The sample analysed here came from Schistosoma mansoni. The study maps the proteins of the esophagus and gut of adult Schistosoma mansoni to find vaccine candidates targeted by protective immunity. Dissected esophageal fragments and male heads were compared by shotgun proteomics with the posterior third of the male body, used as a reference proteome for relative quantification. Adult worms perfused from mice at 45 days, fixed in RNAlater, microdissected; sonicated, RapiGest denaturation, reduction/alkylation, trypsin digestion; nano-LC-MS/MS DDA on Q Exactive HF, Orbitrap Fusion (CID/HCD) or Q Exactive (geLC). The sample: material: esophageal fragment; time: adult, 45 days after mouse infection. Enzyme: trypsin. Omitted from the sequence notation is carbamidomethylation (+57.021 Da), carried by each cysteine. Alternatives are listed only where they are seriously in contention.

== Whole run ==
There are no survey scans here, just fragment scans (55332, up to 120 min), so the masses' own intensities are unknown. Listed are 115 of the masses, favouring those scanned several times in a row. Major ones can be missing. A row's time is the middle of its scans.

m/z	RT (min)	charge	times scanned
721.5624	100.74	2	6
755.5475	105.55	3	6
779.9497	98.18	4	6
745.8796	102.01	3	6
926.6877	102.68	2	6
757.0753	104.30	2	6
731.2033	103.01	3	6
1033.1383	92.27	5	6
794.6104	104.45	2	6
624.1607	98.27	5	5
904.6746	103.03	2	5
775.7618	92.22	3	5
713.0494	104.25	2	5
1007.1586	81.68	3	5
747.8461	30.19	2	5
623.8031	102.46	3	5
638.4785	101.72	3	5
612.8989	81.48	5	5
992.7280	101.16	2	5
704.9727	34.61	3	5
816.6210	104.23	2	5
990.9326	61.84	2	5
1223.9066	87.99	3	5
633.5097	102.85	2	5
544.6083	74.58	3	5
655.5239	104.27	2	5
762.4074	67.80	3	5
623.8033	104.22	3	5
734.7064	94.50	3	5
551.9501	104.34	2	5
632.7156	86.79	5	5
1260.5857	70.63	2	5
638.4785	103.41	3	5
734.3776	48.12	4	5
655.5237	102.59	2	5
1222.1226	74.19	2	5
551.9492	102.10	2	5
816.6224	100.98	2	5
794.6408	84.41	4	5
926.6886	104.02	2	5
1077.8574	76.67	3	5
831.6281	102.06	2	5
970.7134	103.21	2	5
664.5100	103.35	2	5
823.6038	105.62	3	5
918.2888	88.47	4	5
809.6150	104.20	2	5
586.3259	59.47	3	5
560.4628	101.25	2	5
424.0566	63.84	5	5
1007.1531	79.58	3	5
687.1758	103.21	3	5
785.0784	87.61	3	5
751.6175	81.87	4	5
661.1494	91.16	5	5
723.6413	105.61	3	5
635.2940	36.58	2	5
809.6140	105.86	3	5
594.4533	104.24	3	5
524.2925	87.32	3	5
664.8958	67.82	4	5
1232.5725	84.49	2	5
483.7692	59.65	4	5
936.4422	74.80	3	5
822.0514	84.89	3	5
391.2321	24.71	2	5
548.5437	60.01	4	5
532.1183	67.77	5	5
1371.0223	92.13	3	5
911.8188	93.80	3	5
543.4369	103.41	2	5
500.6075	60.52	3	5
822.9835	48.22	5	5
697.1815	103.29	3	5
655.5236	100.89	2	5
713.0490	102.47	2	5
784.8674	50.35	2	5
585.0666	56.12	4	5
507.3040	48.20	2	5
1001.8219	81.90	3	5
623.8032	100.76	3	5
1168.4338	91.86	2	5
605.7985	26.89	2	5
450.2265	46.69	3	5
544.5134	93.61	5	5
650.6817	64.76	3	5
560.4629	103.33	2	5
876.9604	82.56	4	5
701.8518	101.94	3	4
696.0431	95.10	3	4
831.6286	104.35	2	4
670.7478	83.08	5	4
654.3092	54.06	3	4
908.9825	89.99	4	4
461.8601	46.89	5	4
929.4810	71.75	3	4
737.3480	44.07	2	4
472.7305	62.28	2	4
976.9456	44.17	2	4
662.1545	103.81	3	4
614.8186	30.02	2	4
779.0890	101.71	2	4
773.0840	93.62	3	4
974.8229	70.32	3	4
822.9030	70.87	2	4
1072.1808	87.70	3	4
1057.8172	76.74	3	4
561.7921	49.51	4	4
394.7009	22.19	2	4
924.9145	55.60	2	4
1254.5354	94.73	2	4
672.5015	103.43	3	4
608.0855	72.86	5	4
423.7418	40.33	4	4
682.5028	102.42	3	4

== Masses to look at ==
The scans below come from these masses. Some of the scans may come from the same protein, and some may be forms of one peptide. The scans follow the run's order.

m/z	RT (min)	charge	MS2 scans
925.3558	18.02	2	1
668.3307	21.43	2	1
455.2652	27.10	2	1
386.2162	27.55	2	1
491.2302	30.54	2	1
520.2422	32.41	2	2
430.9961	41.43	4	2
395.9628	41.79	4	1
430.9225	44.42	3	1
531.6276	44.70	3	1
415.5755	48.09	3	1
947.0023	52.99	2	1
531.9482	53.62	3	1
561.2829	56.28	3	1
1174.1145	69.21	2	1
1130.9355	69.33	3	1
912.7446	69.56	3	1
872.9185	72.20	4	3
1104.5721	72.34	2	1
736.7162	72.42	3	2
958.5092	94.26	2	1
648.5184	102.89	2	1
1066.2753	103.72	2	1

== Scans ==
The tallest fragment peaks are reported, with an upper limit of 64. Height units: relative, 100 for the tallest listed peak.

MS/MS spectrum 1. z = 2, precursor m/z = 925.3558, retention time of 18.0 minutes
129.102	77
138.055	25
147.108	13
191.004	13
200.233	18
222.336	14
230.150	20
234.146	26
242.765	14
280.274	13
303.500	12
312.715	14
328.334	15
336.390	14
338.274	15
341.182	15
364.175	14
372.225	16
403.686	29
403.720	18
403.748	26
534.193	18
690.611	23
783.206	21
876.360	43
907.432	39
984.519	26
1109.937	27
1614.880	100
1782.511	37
Candidate: unidentified

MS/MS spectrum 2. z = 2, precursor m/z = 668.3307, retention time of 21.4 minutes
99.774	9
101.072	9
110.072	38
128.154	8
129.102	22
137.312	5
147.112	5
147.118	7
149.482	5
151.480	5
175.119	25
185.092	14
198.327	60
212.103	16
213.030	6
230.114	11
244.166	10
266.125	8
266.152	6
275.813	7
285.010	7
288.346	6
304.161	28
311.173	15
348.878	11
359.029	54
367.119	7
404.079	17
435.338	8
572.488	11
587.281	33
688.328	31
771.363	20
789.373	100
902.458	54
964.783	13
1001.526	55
Candidate: no reliable match

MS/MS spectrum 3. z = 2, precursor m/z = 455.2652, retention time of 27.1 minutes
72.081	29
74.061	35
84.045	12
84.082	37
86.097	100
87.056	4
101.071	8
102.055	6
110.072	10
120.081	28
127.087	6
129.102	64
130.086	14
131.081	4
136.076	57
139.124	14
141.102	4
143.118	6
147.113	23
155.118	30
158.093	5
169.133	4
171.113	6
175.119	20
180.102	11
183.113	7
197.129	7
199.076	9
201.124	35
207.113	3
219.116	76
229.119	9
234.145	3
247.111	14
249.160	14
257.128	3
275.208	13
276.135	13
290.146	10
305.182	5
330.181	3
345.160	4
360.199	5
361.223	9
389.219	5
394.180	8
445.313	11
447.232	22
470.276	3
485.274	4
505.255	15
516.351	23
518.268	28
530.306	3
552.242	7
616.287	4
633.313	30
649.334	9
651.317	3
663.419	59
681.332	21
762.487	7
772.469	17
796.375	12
Candidate: M[Oxidation]VFAGLKK
Assignment confidence: 99%
Assigned peaks:
72.081,imm. V
84.082,imm. K-NH3
86.097,imm. L/I
120.081,imm. F
129.102,y1-H2O
130.086,y1-NH3
147.113,y1
183.113,b2-CH4SO
219.116,a2
247.111,b2
275.208,y2
276.135,internal FAG
330.181,b3-CH4SO
389.219,internal FAGL
394.180,b3
445.313,y4
516.351,y5
663.419,y6
762.487,y7
Further peaks fit a co-eluting peptide: DLYASGAGR, charge 2, m/z 455.23; its peaks: y1 175.119, b2 229.119, y4 360.199, y5 447.232, y6 518.268, y7 681.332

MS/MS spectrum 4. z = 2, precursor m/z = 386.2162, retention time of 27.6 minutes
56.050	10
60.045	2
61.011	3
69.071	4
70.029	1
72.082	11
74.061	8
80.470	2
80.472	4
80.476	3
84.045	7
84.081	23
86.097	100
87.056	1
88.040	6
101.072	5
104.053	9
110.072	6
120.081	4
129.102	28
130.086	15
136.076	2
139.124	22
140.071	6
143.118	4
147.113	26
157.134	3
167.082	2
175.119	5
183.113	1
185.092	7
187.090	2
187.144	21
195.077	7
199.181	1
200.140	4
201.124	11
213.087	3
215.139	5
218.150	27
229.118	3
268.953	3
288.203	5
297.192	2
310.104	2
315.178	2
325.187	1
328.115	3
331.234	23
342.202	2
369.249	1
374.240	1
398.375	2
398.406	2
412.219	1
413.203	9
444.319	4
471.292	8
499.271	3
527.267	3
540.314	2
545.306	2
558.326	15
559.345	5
Candidate: unidentified

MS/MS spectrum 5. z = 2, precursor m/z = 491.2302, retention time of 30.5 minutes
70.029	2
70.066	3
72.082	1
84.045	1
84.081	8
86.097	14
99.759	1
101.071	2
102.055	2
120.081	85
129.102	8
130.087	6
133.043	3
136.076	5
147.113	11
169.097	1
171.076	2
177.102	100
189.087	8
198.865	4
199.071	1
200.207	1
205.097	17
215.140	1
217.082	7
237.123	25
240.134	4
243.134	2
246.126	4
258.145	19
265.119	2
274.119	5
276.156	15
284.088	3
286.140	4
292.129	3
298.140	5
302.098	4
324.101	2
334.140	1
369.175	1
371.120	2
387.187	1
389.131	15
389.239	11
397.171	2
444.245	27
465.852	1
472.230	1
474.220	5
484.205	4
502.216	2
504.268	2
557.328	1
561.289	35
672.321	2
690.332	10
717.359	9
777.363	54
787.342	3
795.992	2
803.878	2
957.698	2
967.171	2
Candidate: GFSEGDIEK
Assignment confidence: 99%
Assigned peaks:
84.045,imm. E-H2O
84.081,imm. K-NH3
86.097,imm. L/I
102.055,imm. E
120.081,imm. F
129.102,y1-H2O
130.087,y1-NH3
147.113,y1
177.102,a2
189.087,internal SE-CO
199.071,internal SE-H2O
205.097,b2
215.140,internal IE-CO
217.082,internal SE
243.134,internal IE
258.145,y2-H2O
274.119,b3-H2O
276.156,y2
284.088,internal EGD-H2O
286.140,internal GDI
292.129,b3
302.098,internal EGD
389.131,internal SEGD
389.239,y3
504.268,y4
561.289,y5
672.321,y6-H2O
690.332,y6
777.363,y7

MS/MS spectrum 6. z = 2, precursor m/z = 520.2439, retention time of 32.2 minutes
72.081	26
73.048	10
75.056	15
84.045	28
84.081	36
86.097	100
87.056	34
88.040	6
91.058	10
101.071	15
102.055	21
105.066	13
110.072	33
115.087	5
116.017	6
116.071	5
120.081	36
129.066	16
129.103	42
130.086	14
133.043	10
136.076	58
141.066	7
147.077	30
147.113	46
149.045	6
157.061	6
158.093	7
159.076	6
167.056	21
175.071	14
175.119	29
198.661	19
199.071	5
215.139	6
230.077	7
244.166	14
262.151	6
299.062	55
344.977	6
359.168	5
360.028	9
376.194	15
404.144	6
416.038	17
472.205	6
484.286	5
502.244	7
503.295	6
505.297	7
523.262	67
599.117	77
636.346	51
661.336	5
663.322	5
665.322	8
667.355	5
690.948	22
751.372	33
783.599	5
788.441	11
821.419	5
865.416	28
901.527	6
Candidate: SSNDLFNSR
Assignment confidence: 99%
Assigned peaks:
86.097,imm. L/I
87.056,imm. N
88.040,imm. D
120.081,imm. F
147.077,a2
157.061,b2-H2O
158.093,y1-NH3
175.071,b2
175.119,y1
262.151,y2
359.168,y3-NH3
376.194,y3
404.144,b4
523.262,y4
636.346,y5
751.372,y6
865.416,y7

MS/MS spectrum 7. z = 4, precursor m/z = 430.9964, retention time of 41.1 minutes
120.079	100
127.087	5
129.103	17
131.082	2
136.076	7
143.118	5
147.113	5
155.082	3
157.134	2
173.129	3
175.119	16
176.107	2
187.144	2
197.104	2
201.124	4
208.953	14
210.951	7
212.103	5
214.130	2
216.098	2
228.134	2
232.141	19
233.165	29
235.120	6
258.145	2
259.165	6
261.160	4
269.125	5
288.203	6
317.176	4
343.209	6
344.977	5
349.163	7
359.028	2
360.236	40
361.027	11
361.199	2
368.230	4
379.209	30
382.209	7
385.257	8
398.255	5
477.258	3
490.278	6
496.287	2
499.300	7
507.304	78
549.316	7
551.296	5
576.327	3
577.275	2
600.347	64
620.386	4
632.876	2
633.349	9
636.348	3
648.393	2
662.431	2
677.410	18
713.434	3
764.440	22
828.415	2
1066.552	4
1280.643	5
Candidate: GGPHKVGPNLSGLFGRK
Assignment confidence: 99%
Assigned peaks:
120.079,imm. F
127.087,internal GP-CO
129.103,y1-H2O
147.113,y1
155.082,internal GP
173.129,internal LS-CO
201.124,internal LS
212.103,b3
214.130,internal GR
228.134,internal NL
233.165,internal LF-CO
235.120,internal PH
258.145,internal LSG
261.160,internal LF
269.125,internal GPN
317.176,b7²⁺
343.209,y3-NH3
349.163,b4
360.236,y3
361.199,internal FGR
382.209,internal GPNL
477.258,b5
490.278,y4-NH3
496.287,y9²⁺
507.304,y4
551.296,b12²⁺
576.327,b6
620.386,y5
633.349,b7
677.410,y6
764.440,y7

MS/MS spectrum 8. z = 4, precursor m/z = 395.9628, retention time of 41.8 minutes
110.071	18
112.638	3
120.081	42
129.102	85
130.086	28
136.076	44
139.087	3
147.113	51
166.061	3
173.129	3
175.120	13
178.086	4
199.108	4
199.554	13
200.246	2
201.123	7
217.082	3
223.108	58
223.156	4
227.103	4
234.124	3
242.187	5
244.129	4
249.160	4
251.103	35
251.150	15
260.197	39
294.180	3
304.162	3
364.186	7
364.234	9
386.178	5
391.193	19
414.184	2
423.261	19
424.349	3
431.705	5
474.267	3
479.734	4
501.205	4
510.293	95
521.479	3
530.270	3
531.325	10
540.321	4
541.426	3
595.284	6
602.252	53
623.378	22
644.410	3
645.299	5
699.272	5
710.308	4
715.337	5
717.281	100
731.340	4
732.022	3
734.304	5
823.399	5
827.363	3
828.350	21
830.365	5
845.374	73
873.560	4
Candidate: KDTDRNDIISYLK
Assignment confidence: 99%
Assigned peaks:
129.102,y1-H2O
130.086,y1-NH3
136.076,imm. Y
147.113,y1
173.129,internal IS-CO
201.123,internal IS
217.082,internal DT
223.108,internal SY-CO
227.103,b2-NH3
242.187,y2-H2O
244.129,b2
251.103,internal SY
260.197,y2
364.186,internal ISY
386.178,internal DRN
414.184,b7-H2O²⁺
423.261,y3
474.267,y8-H2O²⁺
479.734,b8²⁺
501.205,internal DRND
510.293,y4
623.378,y5
827.363,b7-H2O
828.350,b7-NH3
845.374,b7

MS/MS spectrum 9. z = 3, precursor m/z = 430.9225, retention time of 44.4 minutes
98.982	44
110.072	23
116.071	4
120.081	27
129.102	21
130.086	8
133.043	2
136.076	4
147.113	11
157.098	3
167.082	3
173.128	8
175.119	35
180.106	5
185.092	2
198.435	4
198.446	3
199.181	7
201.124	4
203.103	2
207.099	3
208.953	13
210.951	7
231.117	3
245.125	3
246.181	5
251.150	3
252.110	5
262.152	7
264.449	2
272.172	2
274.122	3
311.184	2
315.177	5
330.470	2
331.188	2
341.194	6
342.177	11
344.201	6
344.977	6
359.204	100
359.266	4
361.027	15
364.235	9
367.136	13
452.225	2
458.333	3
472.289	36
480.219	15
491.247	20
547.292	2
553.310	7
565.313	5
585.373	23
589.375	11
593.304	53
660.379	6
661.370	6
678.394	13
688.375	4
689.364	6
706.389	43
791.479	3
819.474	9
Candidate: LLHNDILLPSR
Assignment confidence: 99%
Assigned peaks:
110.072,imm. H
157.098,internal PS-CO
167.082,internal PS-H2O
175.119,y1
180.106,y3²⁺
185.092,internal PS
199.181,a2
245.125,y2-NH3
251.150,internal LH
252.110,internal HN
262.152,y2
341.194,y3-H2O
342.177,y3-NH3
359.204,y3
364.235,b3
367.136,internal HND
472.289,y4
480.219,internal LHND
565.313,a5
585.373,y5
593.304,b5
678.394,a6
688.375,b6-H2O
689.364,b6-NH3
706.389,b6
791.479,a7
819.474,b7

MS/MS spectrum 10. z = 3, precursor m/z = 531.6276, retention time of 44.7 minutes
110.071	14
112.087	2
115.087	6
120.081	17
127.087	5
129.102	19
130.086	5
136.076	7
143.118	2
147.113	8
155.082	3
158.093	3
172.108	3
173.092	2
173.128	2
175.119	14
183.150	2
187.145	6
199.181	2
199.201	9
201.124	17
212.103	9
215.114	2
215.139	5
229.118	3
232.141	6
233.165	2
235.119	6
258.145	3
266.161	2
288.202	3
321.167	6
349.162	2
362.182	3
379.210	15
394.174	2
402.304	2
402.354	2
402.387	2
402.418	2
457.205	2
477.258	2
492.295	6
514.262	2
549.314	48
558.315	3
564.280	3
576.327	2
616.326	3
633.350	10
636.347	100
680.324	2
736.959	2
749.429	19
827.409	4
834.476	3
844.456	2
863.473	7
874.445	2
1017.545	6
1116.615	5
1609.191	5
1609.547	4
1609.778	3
Relative to scan 7, this peptide measures about 128.10 Da lighter. Recurring here: that scan's b3, b4, b5, b6 and b7. Shifted by that mass: that scan's y3 to 232.141 (y2 here), y4 to 379.210 (y3 here), y5 to 492.295 (y4 here), y6 to 549.314 (y5 here), y7 to 636.347 (y6 here).
Candidate: GGPHKVGPNLSGLFGR
Assignment confidence: 99%
Assigned peaks:
110.071,imm. H
112.087,imm. R-NH3
120.081,imm. F
127.087,internal GP-CO
155.082,internal GP
158.093,y1-NH3
173.128,internal LS-CO
175.119,y1
201.124,internal LS
212.103,b3
215.114,y2-NH3
232.141,y2
235.119,internal PH
258.145,internal LSG
266.161,internal HK
321.167,a4
349.162,b4
362.182,y3-NH3
379.210,y3
477.258,b5
492.295,y4
549.314,y5
558.315,b6-H2O
576.327,b6
616.326,b7-NH3
633.350,b7
636.347,y6
749.429,y7
827.409,b9-NH3
863.473,y8
1017.545,y10
1116.615,y11

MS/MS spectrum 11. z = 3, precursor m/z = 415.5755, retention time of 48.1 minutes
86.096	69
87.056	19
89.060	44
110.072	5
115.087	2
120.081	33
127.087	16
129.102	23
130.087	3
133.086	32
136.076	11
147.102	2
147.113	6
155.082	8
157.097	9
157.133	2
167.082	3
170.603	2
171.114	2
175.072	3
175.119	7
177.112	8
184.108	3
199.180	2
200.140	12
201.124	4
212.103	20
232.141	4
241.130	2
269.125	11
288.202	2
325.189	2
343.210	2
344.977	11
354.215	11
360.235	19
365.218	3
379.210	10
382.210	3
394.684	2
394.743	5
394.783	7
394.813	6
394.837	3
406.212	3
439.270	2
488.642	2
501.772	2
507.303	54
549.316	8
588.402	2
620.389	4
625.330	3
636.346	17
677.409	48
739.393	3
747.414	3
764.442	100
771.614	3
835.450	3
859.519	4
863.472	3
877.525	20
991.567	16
Compared with scan 7, this peptide measures about 476.25 Da lighter. Shared peaks include scan 7's y1, y3, y4, y5, y6 and y7. Shifted by that mass: scan 7's b7 to 157.097 (b2 here).
Candidate: VGPNLSGLFGRK
Assignment confidence: 99%
Assigned peaks:
86.096,imm. L/I
87.056,imm. N
120.081,imm. F
127.087,internal GP-CO
129.102,a2
130.087,y1-NH3
147.113,y1
155.082,internal GP
157.097,b2
171.114,internal GL
184.108,internal PN-CO
201.124,internal LS
212.103,internal PN
269.125,internal GPN
325.189,internal PNL
343.210,y3-NH3
360.235,y3
382.210,internal GPNL
439.270,y8²⁺
507.303,y4
620.389,y5
625.330,b7
677.409,y6
747.414,y7-NH3
764.442,y7
859.519,y8-H2O
877.525,y8
991.567,y9

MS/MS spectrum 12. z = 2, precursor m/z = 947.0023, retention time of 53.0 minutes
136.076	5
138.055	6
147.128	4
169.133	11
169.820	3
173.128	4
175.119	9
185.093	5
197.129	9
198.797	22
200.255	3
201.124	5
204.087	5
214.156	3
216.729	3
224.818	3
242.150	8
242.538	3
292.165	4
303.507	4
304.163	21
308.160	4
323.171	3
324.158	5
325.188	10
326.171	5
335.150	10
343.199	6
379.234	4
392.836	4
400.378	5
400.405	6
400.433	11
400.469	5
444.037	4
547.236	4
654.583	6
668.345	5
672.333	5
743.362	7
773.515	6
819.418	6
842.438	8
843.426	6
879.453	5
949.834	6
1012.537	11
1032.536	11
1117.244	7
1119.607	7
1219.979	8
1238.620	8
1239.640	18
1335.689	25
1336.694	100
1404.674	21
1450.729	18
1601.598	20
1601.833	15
Candidate: no peptide assigned

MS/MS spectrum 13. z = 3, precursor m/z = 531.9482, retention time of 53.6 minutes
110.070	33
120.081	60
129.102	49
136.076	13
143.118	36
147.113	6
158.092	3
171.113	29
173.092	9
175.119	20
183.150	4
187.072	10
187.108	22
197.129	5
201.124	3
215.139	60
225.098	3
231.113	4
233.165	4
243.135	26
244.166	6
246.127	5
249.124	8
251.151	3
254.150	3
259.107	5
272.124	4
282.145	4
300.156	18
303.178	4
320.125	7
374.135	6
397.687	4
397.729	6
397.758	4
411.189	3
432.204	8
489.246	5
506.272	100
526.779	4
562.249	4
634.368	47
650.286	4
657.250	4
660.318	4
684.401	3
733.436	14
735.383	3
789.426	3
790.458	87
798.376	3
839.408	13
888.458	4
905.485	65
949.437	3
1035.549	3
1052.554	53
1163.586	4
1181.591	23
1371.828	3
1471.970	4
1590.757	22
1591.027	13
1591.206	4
Candidate: LEGLEFDGVKPSFR
Assignment confidence: 99%
Assigned peaks:
120.081,imm. F
143.118,internal GL-CO
158.092,y1-NH3
171.113,internal GL
175.119,y1
187.072,internal EG
215.139,a2
243.135,b2
272.124,internal DGV
282.145,b3-H2O
300.156,b3
320.125,internal FDG
489.246,y4-NH3
506.272,y4
526.779,y9²⁺
634.368,y5
733.436,y6
790.458,y7
888.458,y8-NH3
905.485,y8
1052.554,y9
1163.586,y10-H2O
1181.591,y10

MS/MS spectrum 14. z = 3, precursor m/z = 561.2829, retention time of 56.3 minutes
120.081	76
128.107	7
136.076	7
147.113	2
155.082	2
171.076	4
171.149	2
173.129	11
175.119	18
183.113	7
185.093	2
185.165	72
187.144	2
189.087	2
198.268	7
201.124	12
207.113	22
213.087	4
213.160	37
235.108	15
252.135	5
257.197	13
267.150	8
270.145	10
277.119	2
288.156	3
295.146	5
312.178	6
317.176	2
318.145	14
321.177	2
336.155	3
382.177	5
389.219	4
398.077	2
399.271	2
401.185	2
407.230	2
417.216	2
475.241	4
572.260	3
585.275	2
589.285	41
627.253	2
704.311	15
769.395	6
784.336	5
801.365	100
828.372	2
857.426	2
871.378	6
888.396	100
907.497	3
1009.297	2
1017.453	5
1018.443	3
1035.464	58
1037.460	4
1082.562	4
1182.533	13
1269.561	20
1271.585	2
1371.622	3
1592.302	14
Candidate: LVVTSFFSPDNYHR
Assignment confidence: 99%
Assigned peaks:
120.081,imm. F
136.076,imm. Y
171.076,internal TS-H2O
173.129,internal VT-CO
175.119,y1
183.113,internal VT-H2O
185.093,internal SP
185.165,a2
189.087,internal TS
201.124,internal VT
207.113,internal SF-CO
213.087,internal PD
213.160,b2
235.108,internal SF
270.145,internal VTS-H2O
288.156,internal VTS
295.146,y4²⁺
312.178,y2
318.145,internal TSF-H2O
336.155,internal TSF
382.177,internal SFF
401.185,y6²⁺
475.241,y3
572.260,y4-NH3
589.285,y4
627.253,internal PDNYH
704.311,y5
784.336,y6-NH3
801.365,y6
888.396,y7
1017.453,y8-H2O
1018.443,y8-NH3
1035.464,y8
1182.533,y9
1269.561,y10

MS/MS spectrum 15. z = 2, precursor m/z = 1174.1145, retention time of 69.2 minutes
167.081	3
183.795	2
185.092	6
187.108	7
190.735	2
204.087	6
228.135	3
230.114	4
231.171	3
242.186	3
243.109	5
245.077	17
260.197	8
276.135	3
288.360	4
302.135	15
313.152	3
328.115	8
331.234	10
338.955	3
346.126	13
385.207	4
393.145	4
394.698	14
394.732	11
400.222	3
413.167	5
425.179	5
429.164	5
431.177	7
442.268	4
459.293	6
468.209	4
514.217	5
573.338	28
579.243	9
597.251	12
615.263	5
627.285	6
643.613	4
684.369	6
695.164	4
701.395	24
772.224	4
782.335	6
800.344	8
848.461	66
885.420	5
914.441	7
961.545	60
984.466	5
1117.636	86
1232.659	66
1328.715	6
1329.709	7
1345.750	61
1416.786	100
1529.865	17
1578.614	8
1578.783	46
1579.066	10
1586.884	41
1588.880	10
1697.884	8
Candidate: SVDETTQGLALDGVLFQNQALK
Assignment confidence: 99%
Assigned peaks:
187.108,b2
230.114,internal TQ
242.186,y2-H2O
243.109,internal QN
245.077,internal DE
260.197,y2
276.135,internal FQ
302.135,b3
328.115,internal DET-H2O
331.234,y3
346.126,internal DET
385.207,internal LDGV
400.222,internal TQGL
413.167,b4-H2O
431.177,b4
442.268,y4-NH3
459.293,y4
514.217,b5-H2O
573.338,y5
615.263,b6-H2O
684.369,y6-NH3
701.395,y6
800.344,b8-H2O
848.461,y7
961.545,y8
984.466,b10-H2O
1117.636,y10
1232.659,y11
1328.715,y12-NH3
1329.709,y12-NH3 M+1
1345.750,y12
1416.786,y13
1529.865,y14
1586.884,y15

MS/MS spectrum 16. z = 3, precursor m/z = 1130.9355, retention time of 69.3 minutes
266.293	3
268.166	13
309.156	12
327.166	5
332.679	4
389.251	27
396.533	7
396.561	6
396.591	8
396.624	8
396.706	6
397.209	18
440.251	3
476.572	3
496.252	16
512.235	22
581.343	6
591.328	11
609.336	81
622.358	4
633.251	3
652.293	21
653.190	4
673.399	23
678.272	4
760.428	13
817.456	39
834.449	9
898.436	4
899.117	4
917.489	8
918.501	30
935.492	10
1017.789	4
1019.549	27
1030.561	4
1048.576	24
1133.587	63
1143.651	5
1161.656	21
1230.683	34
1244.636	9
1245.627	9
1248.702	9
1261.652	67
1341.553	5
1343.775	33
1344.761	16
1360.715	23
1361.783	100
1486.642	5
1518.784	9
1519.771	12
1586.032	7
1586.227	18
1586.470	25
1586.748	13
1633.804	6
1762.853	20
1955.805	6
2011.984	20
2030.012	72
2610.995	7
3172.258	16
Candidate: HTTGVLPQTLLSLPGLEDGTVQNTTGSGNITIR
Assignment confidence: 99%
Assigned peaks:
268.166,internal LPG
309.156,internal PQT-H2O
327.166,internal PQT
389.251,y3
397.209,internal PGLE
440.251,internal LPQT
496.252,b5
512.235,internal PGLED
581.343,b11²⁺
591.328,b6-H2O
609.336,b6
673.399,y6
760.428,y7
817.456,y8
834.449,b8
917.489,b9-H2O
918.501,y9
935.492,b9
1019.549,y10
1030.561,b10-H2O
1048.576,b10
1133.587,y11
1143.651,b11-H2O
1161.656,b11
1230.683,b12-H2O
1244.636,y12-NH3
1248.702,b12
1261.652,y12
1343.775,b13-H2O
1344.761,b13-NH3
1360.715,y13
1361.783,b13
1518.784,y15
1633.804,y16
1762.853,y17
2011.984,y20-H2O
2030.012,y20

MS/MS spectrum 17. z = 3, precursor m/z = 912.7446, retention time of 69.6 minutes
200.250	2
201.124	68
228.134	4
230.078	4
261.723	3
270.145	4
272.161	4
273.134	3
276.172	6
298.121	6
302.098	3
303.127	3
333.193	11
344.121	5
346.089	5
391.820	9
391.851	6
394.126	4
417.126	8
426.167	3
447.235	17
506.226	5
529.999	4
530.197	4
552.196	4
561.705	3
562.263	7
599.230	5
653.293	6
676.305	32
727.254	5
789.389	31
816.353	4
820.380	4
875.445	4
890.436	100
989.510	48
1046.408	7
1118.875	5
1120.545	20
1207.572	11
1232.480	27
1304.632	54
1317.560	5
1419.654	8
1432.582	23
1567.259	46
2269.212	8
Candidate: SIADDDYFKFDDPSMVTLNDNWK
Assignment confidence: 99%
Assigned peaks:
201.124,b2
228.134,internal LN
230.078,internal ND
272.161,b3
276.172,internal FK
302.098,internal ADD
333.193,y2
344.121,internal NDN
346.089,internal DDD
394.126,internal DDY
417.126,internal ADDD
426.167,internal DYF
447.235,y3
506.226,internal KFDD
530.197,internal NDNW
562.263,y4
599.230,b6-H2O
676.305,y5
789.389,y6
890.436,y7
989.510,y8
1120.545,y9
1207.572,y10
1304.632,y11
1317.560,b11
1419.654,y12
1432.582,b12

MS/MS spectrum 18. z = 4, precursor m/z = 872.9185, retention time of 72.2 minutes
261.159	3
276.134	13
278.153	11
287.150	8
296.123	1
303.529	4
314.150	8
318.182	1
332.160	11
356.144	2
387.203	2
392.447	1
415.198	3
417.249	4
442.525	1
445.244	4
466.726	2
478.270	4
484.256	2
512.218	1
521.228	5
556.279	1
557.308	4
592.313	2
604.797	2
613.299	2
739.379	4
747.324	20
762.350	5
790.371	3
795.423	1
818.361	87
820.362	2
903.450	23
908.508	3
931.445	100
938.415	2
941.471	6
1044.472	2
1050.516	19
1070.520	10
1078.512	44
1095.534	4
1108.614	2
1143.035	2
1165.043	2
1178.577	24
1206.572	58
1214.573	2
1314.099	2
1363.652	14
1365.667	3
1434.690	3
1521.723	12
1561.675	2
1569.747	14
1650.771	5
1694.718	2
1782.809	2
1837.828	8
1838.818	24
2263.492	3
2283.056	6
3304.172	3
Candidate: unknown

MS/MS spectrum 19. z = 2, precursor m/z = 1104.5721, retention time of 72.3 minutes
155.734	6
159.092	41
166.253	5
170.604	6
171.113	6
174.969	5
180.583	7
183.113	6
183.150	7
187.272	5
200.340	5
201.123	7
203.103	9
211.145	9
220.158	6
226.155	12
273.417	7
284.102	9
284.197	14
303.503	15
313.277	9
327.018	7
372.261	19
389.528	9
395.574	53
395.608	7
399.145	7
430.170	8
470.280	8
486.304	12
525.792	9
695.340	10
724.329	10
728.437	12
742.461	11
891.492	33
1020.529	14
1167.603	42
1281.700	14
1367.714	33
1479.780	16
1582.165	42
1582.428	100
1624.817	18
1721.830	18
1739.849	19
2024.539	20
Candidate: GIIWNEQSLFEYLENPKK
Assignment confidence: 99%
Assigned peaks:
159.092,imm. W
171.113,b2
284.197,b3
372.261,y3
430.170,internal WNE
470.280,b4
486.304,y4
728.437,y6
891.492,y7
1020.529,y8
1167.603,y9
1367.714,y11
1624.817,y13
1721.830,y14-NH3

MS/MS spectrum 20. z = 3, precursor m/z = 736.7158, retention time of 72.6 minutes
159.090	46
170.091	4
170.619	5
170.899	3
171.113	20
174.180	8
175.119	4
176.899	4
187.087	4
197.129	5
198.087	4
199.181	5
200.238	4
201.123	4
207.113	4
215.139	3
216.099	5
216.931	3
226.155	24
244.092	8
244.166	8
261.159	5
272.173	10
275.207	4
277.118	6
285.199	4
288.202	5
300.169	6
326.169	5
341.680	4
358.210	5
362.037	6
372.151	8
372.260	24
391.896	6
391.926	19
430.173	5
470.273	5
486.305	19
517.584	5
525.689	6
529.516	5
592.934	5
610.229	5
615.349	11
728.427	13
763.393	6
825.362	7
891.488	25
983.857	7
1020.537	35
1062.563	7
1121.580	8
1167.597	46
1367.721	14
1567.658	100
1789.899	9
Same neutral mass as scan 19, at another charge and at about the same time. Recurring here: that scan's b4, y3, y4, y6, y7, y8, y9 and y11.
Candidate: GIIWNEQSLFEYLENPKK
Assignment confidence: 99%
Assigned peaks:
159.090,imm. W
171.113,b2
198.087,internal QS-H2O
201.123,internal SL
216.099,internal QS
226.155,internal PK
244.092,internal NE
261.159,internal LF
272.173,internal IW-CO
275.207,y2
277.118,internal FE
300.169,internal IW
372.151,internal NEQ
372.260,y3
430.173,internal WNE
470.273,b4
486.305,y4
615.349,y5
728.427,y6
891.488,y7
1020.537,y8
1167.597,y9
1367.721,y11

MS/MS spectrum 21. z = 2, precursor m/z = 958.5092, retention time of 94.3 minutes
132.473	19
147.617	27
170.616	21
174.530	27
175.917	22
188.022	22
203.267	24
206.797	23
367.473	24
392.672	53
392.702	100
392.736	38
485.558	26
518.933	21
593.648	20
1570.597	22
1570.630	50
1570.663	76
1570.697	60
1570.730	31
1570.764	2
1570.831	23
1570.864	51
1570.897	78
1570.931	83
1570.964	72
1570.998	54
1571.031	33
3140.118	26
Candidate: unassigned

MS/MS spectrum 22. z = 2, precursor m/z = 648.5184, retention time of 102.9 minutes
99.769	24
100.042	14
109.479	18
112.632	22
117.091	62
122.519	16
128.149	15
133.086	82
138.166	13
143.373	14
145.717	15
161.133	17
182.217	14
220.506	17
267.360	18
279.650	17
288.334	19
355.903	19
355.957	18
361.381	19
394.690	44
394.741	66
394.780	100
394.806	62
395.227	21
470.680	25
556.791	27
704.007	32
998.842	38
Candidate: no reliable match

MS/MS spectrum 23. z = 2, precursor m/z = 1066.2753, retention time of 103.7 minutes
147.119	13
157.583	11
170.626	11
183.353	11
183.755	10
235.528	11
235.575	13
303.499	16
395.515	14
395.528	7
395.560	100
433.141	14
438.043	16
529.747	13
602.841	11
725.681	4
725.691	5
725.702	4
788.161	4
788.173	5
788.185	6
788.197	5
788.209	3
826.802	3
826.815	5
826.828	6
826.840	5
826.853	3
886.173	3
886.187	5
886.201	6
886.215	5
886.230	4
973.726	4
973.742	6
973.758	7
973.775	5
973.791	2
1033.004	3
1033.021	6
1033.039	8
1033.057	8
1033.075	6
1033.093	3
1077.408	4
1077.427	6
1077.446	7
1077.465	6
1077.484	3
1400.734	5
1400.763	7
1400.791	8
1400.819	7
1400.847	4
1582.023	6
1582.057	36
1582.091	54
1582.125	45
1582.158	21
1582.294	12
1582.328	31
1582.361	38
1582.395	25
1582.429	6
Candidate: no confident match

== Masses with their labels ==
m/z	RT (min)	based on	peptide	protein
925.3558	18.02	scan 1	unassigned	-
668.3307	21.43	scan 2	unassigned	-
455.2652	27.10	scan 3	M[Oxidation]VFAGLKK	Cytochrome c-like protein (Q15EU2)
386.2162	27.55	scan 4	unassigned	-
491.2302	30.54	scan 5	GFSEGDIEK	Cytochrome c-like protein (Q15EU2)
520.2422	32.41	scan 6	SSNDLFNSR	SHSP domain-containing protein (A0A3Q0KMU8)
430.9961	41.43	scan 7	GGPHKVGPNLSGLFGRK	Cytochrome c-like protein (Q15EU2)
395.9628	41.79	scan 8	KDTDRNDIISYLK	Cytochrome c-like protein (Q15EU2)
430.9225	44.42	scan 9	LLHNDILLPSR	SHSP domain-containing protein (A0A3Q0KMU8)
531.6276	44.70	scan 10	GGPHKVGPNLSGLFGR	Cytochrome c-like protein (Q15EU2)
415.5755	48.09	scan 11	VGPNLSGLFGRK	Cytochrome c-like protein (Q15EU2)
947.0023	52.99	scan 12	unassigned	-
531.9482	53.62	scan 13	LEGLEFDGVKPSFR	RRM domain-containing protein (A0A5K4FAQ7)
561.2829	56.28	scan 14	LVVTSFFSPDNYHR	Splicing factor U2AF subunit (C4Q2F6)
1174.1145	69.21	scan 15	SVDETTQGLALDGVLFQNQALK	Splicing factor U2AF subunit (C4Q2F6)
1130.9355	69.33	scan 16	HTTGVLPQTLLSLPGLEDGTVQNTTGSGNITIR	Splicing factor U2AF subunit (C4Q2F6)
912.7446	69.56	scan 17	SIADDDYFKFDDPSMVTLNDNWK	SHSP domain-containing protein (A0A3Q0KMU8)
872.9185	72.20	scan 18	unassigned	-
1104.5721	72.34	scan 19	GIIWNEQSLFEYLENPKK	Cytochrome c-like protein (Q15EU2)
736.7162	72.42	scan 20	GIIWNEQSLFEYLENPKK	Cytochrome c-like protein (Q15EU2)
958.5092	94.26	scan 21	unassigned	-
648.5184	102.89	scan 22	unassigned	-
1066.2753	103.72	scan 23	unassigned	-

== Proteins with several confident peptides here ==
- Scans 3, 5, 7, 8, 10, 11, 19 and 20: 7 peptides of Cytochrome c-like protein (Q15EU2). These scans cover residues 2-10, 28-44, 61-78 and 85-104 of its 108 residues.
- Scans 6, 9 and 17: 3 peptides of SHSP domain-containing protein (A0A3Q0KMU8). These scans cover residues 18-40, 109-119 and 122-130 of its 422 residues.
- Scans 14, 15 and 16: 3 peptides of Splicing factor U2AF subunit (C4Q2F6). These scans cover residues 247-268, 384-416 and 505-518 of its 521 residues.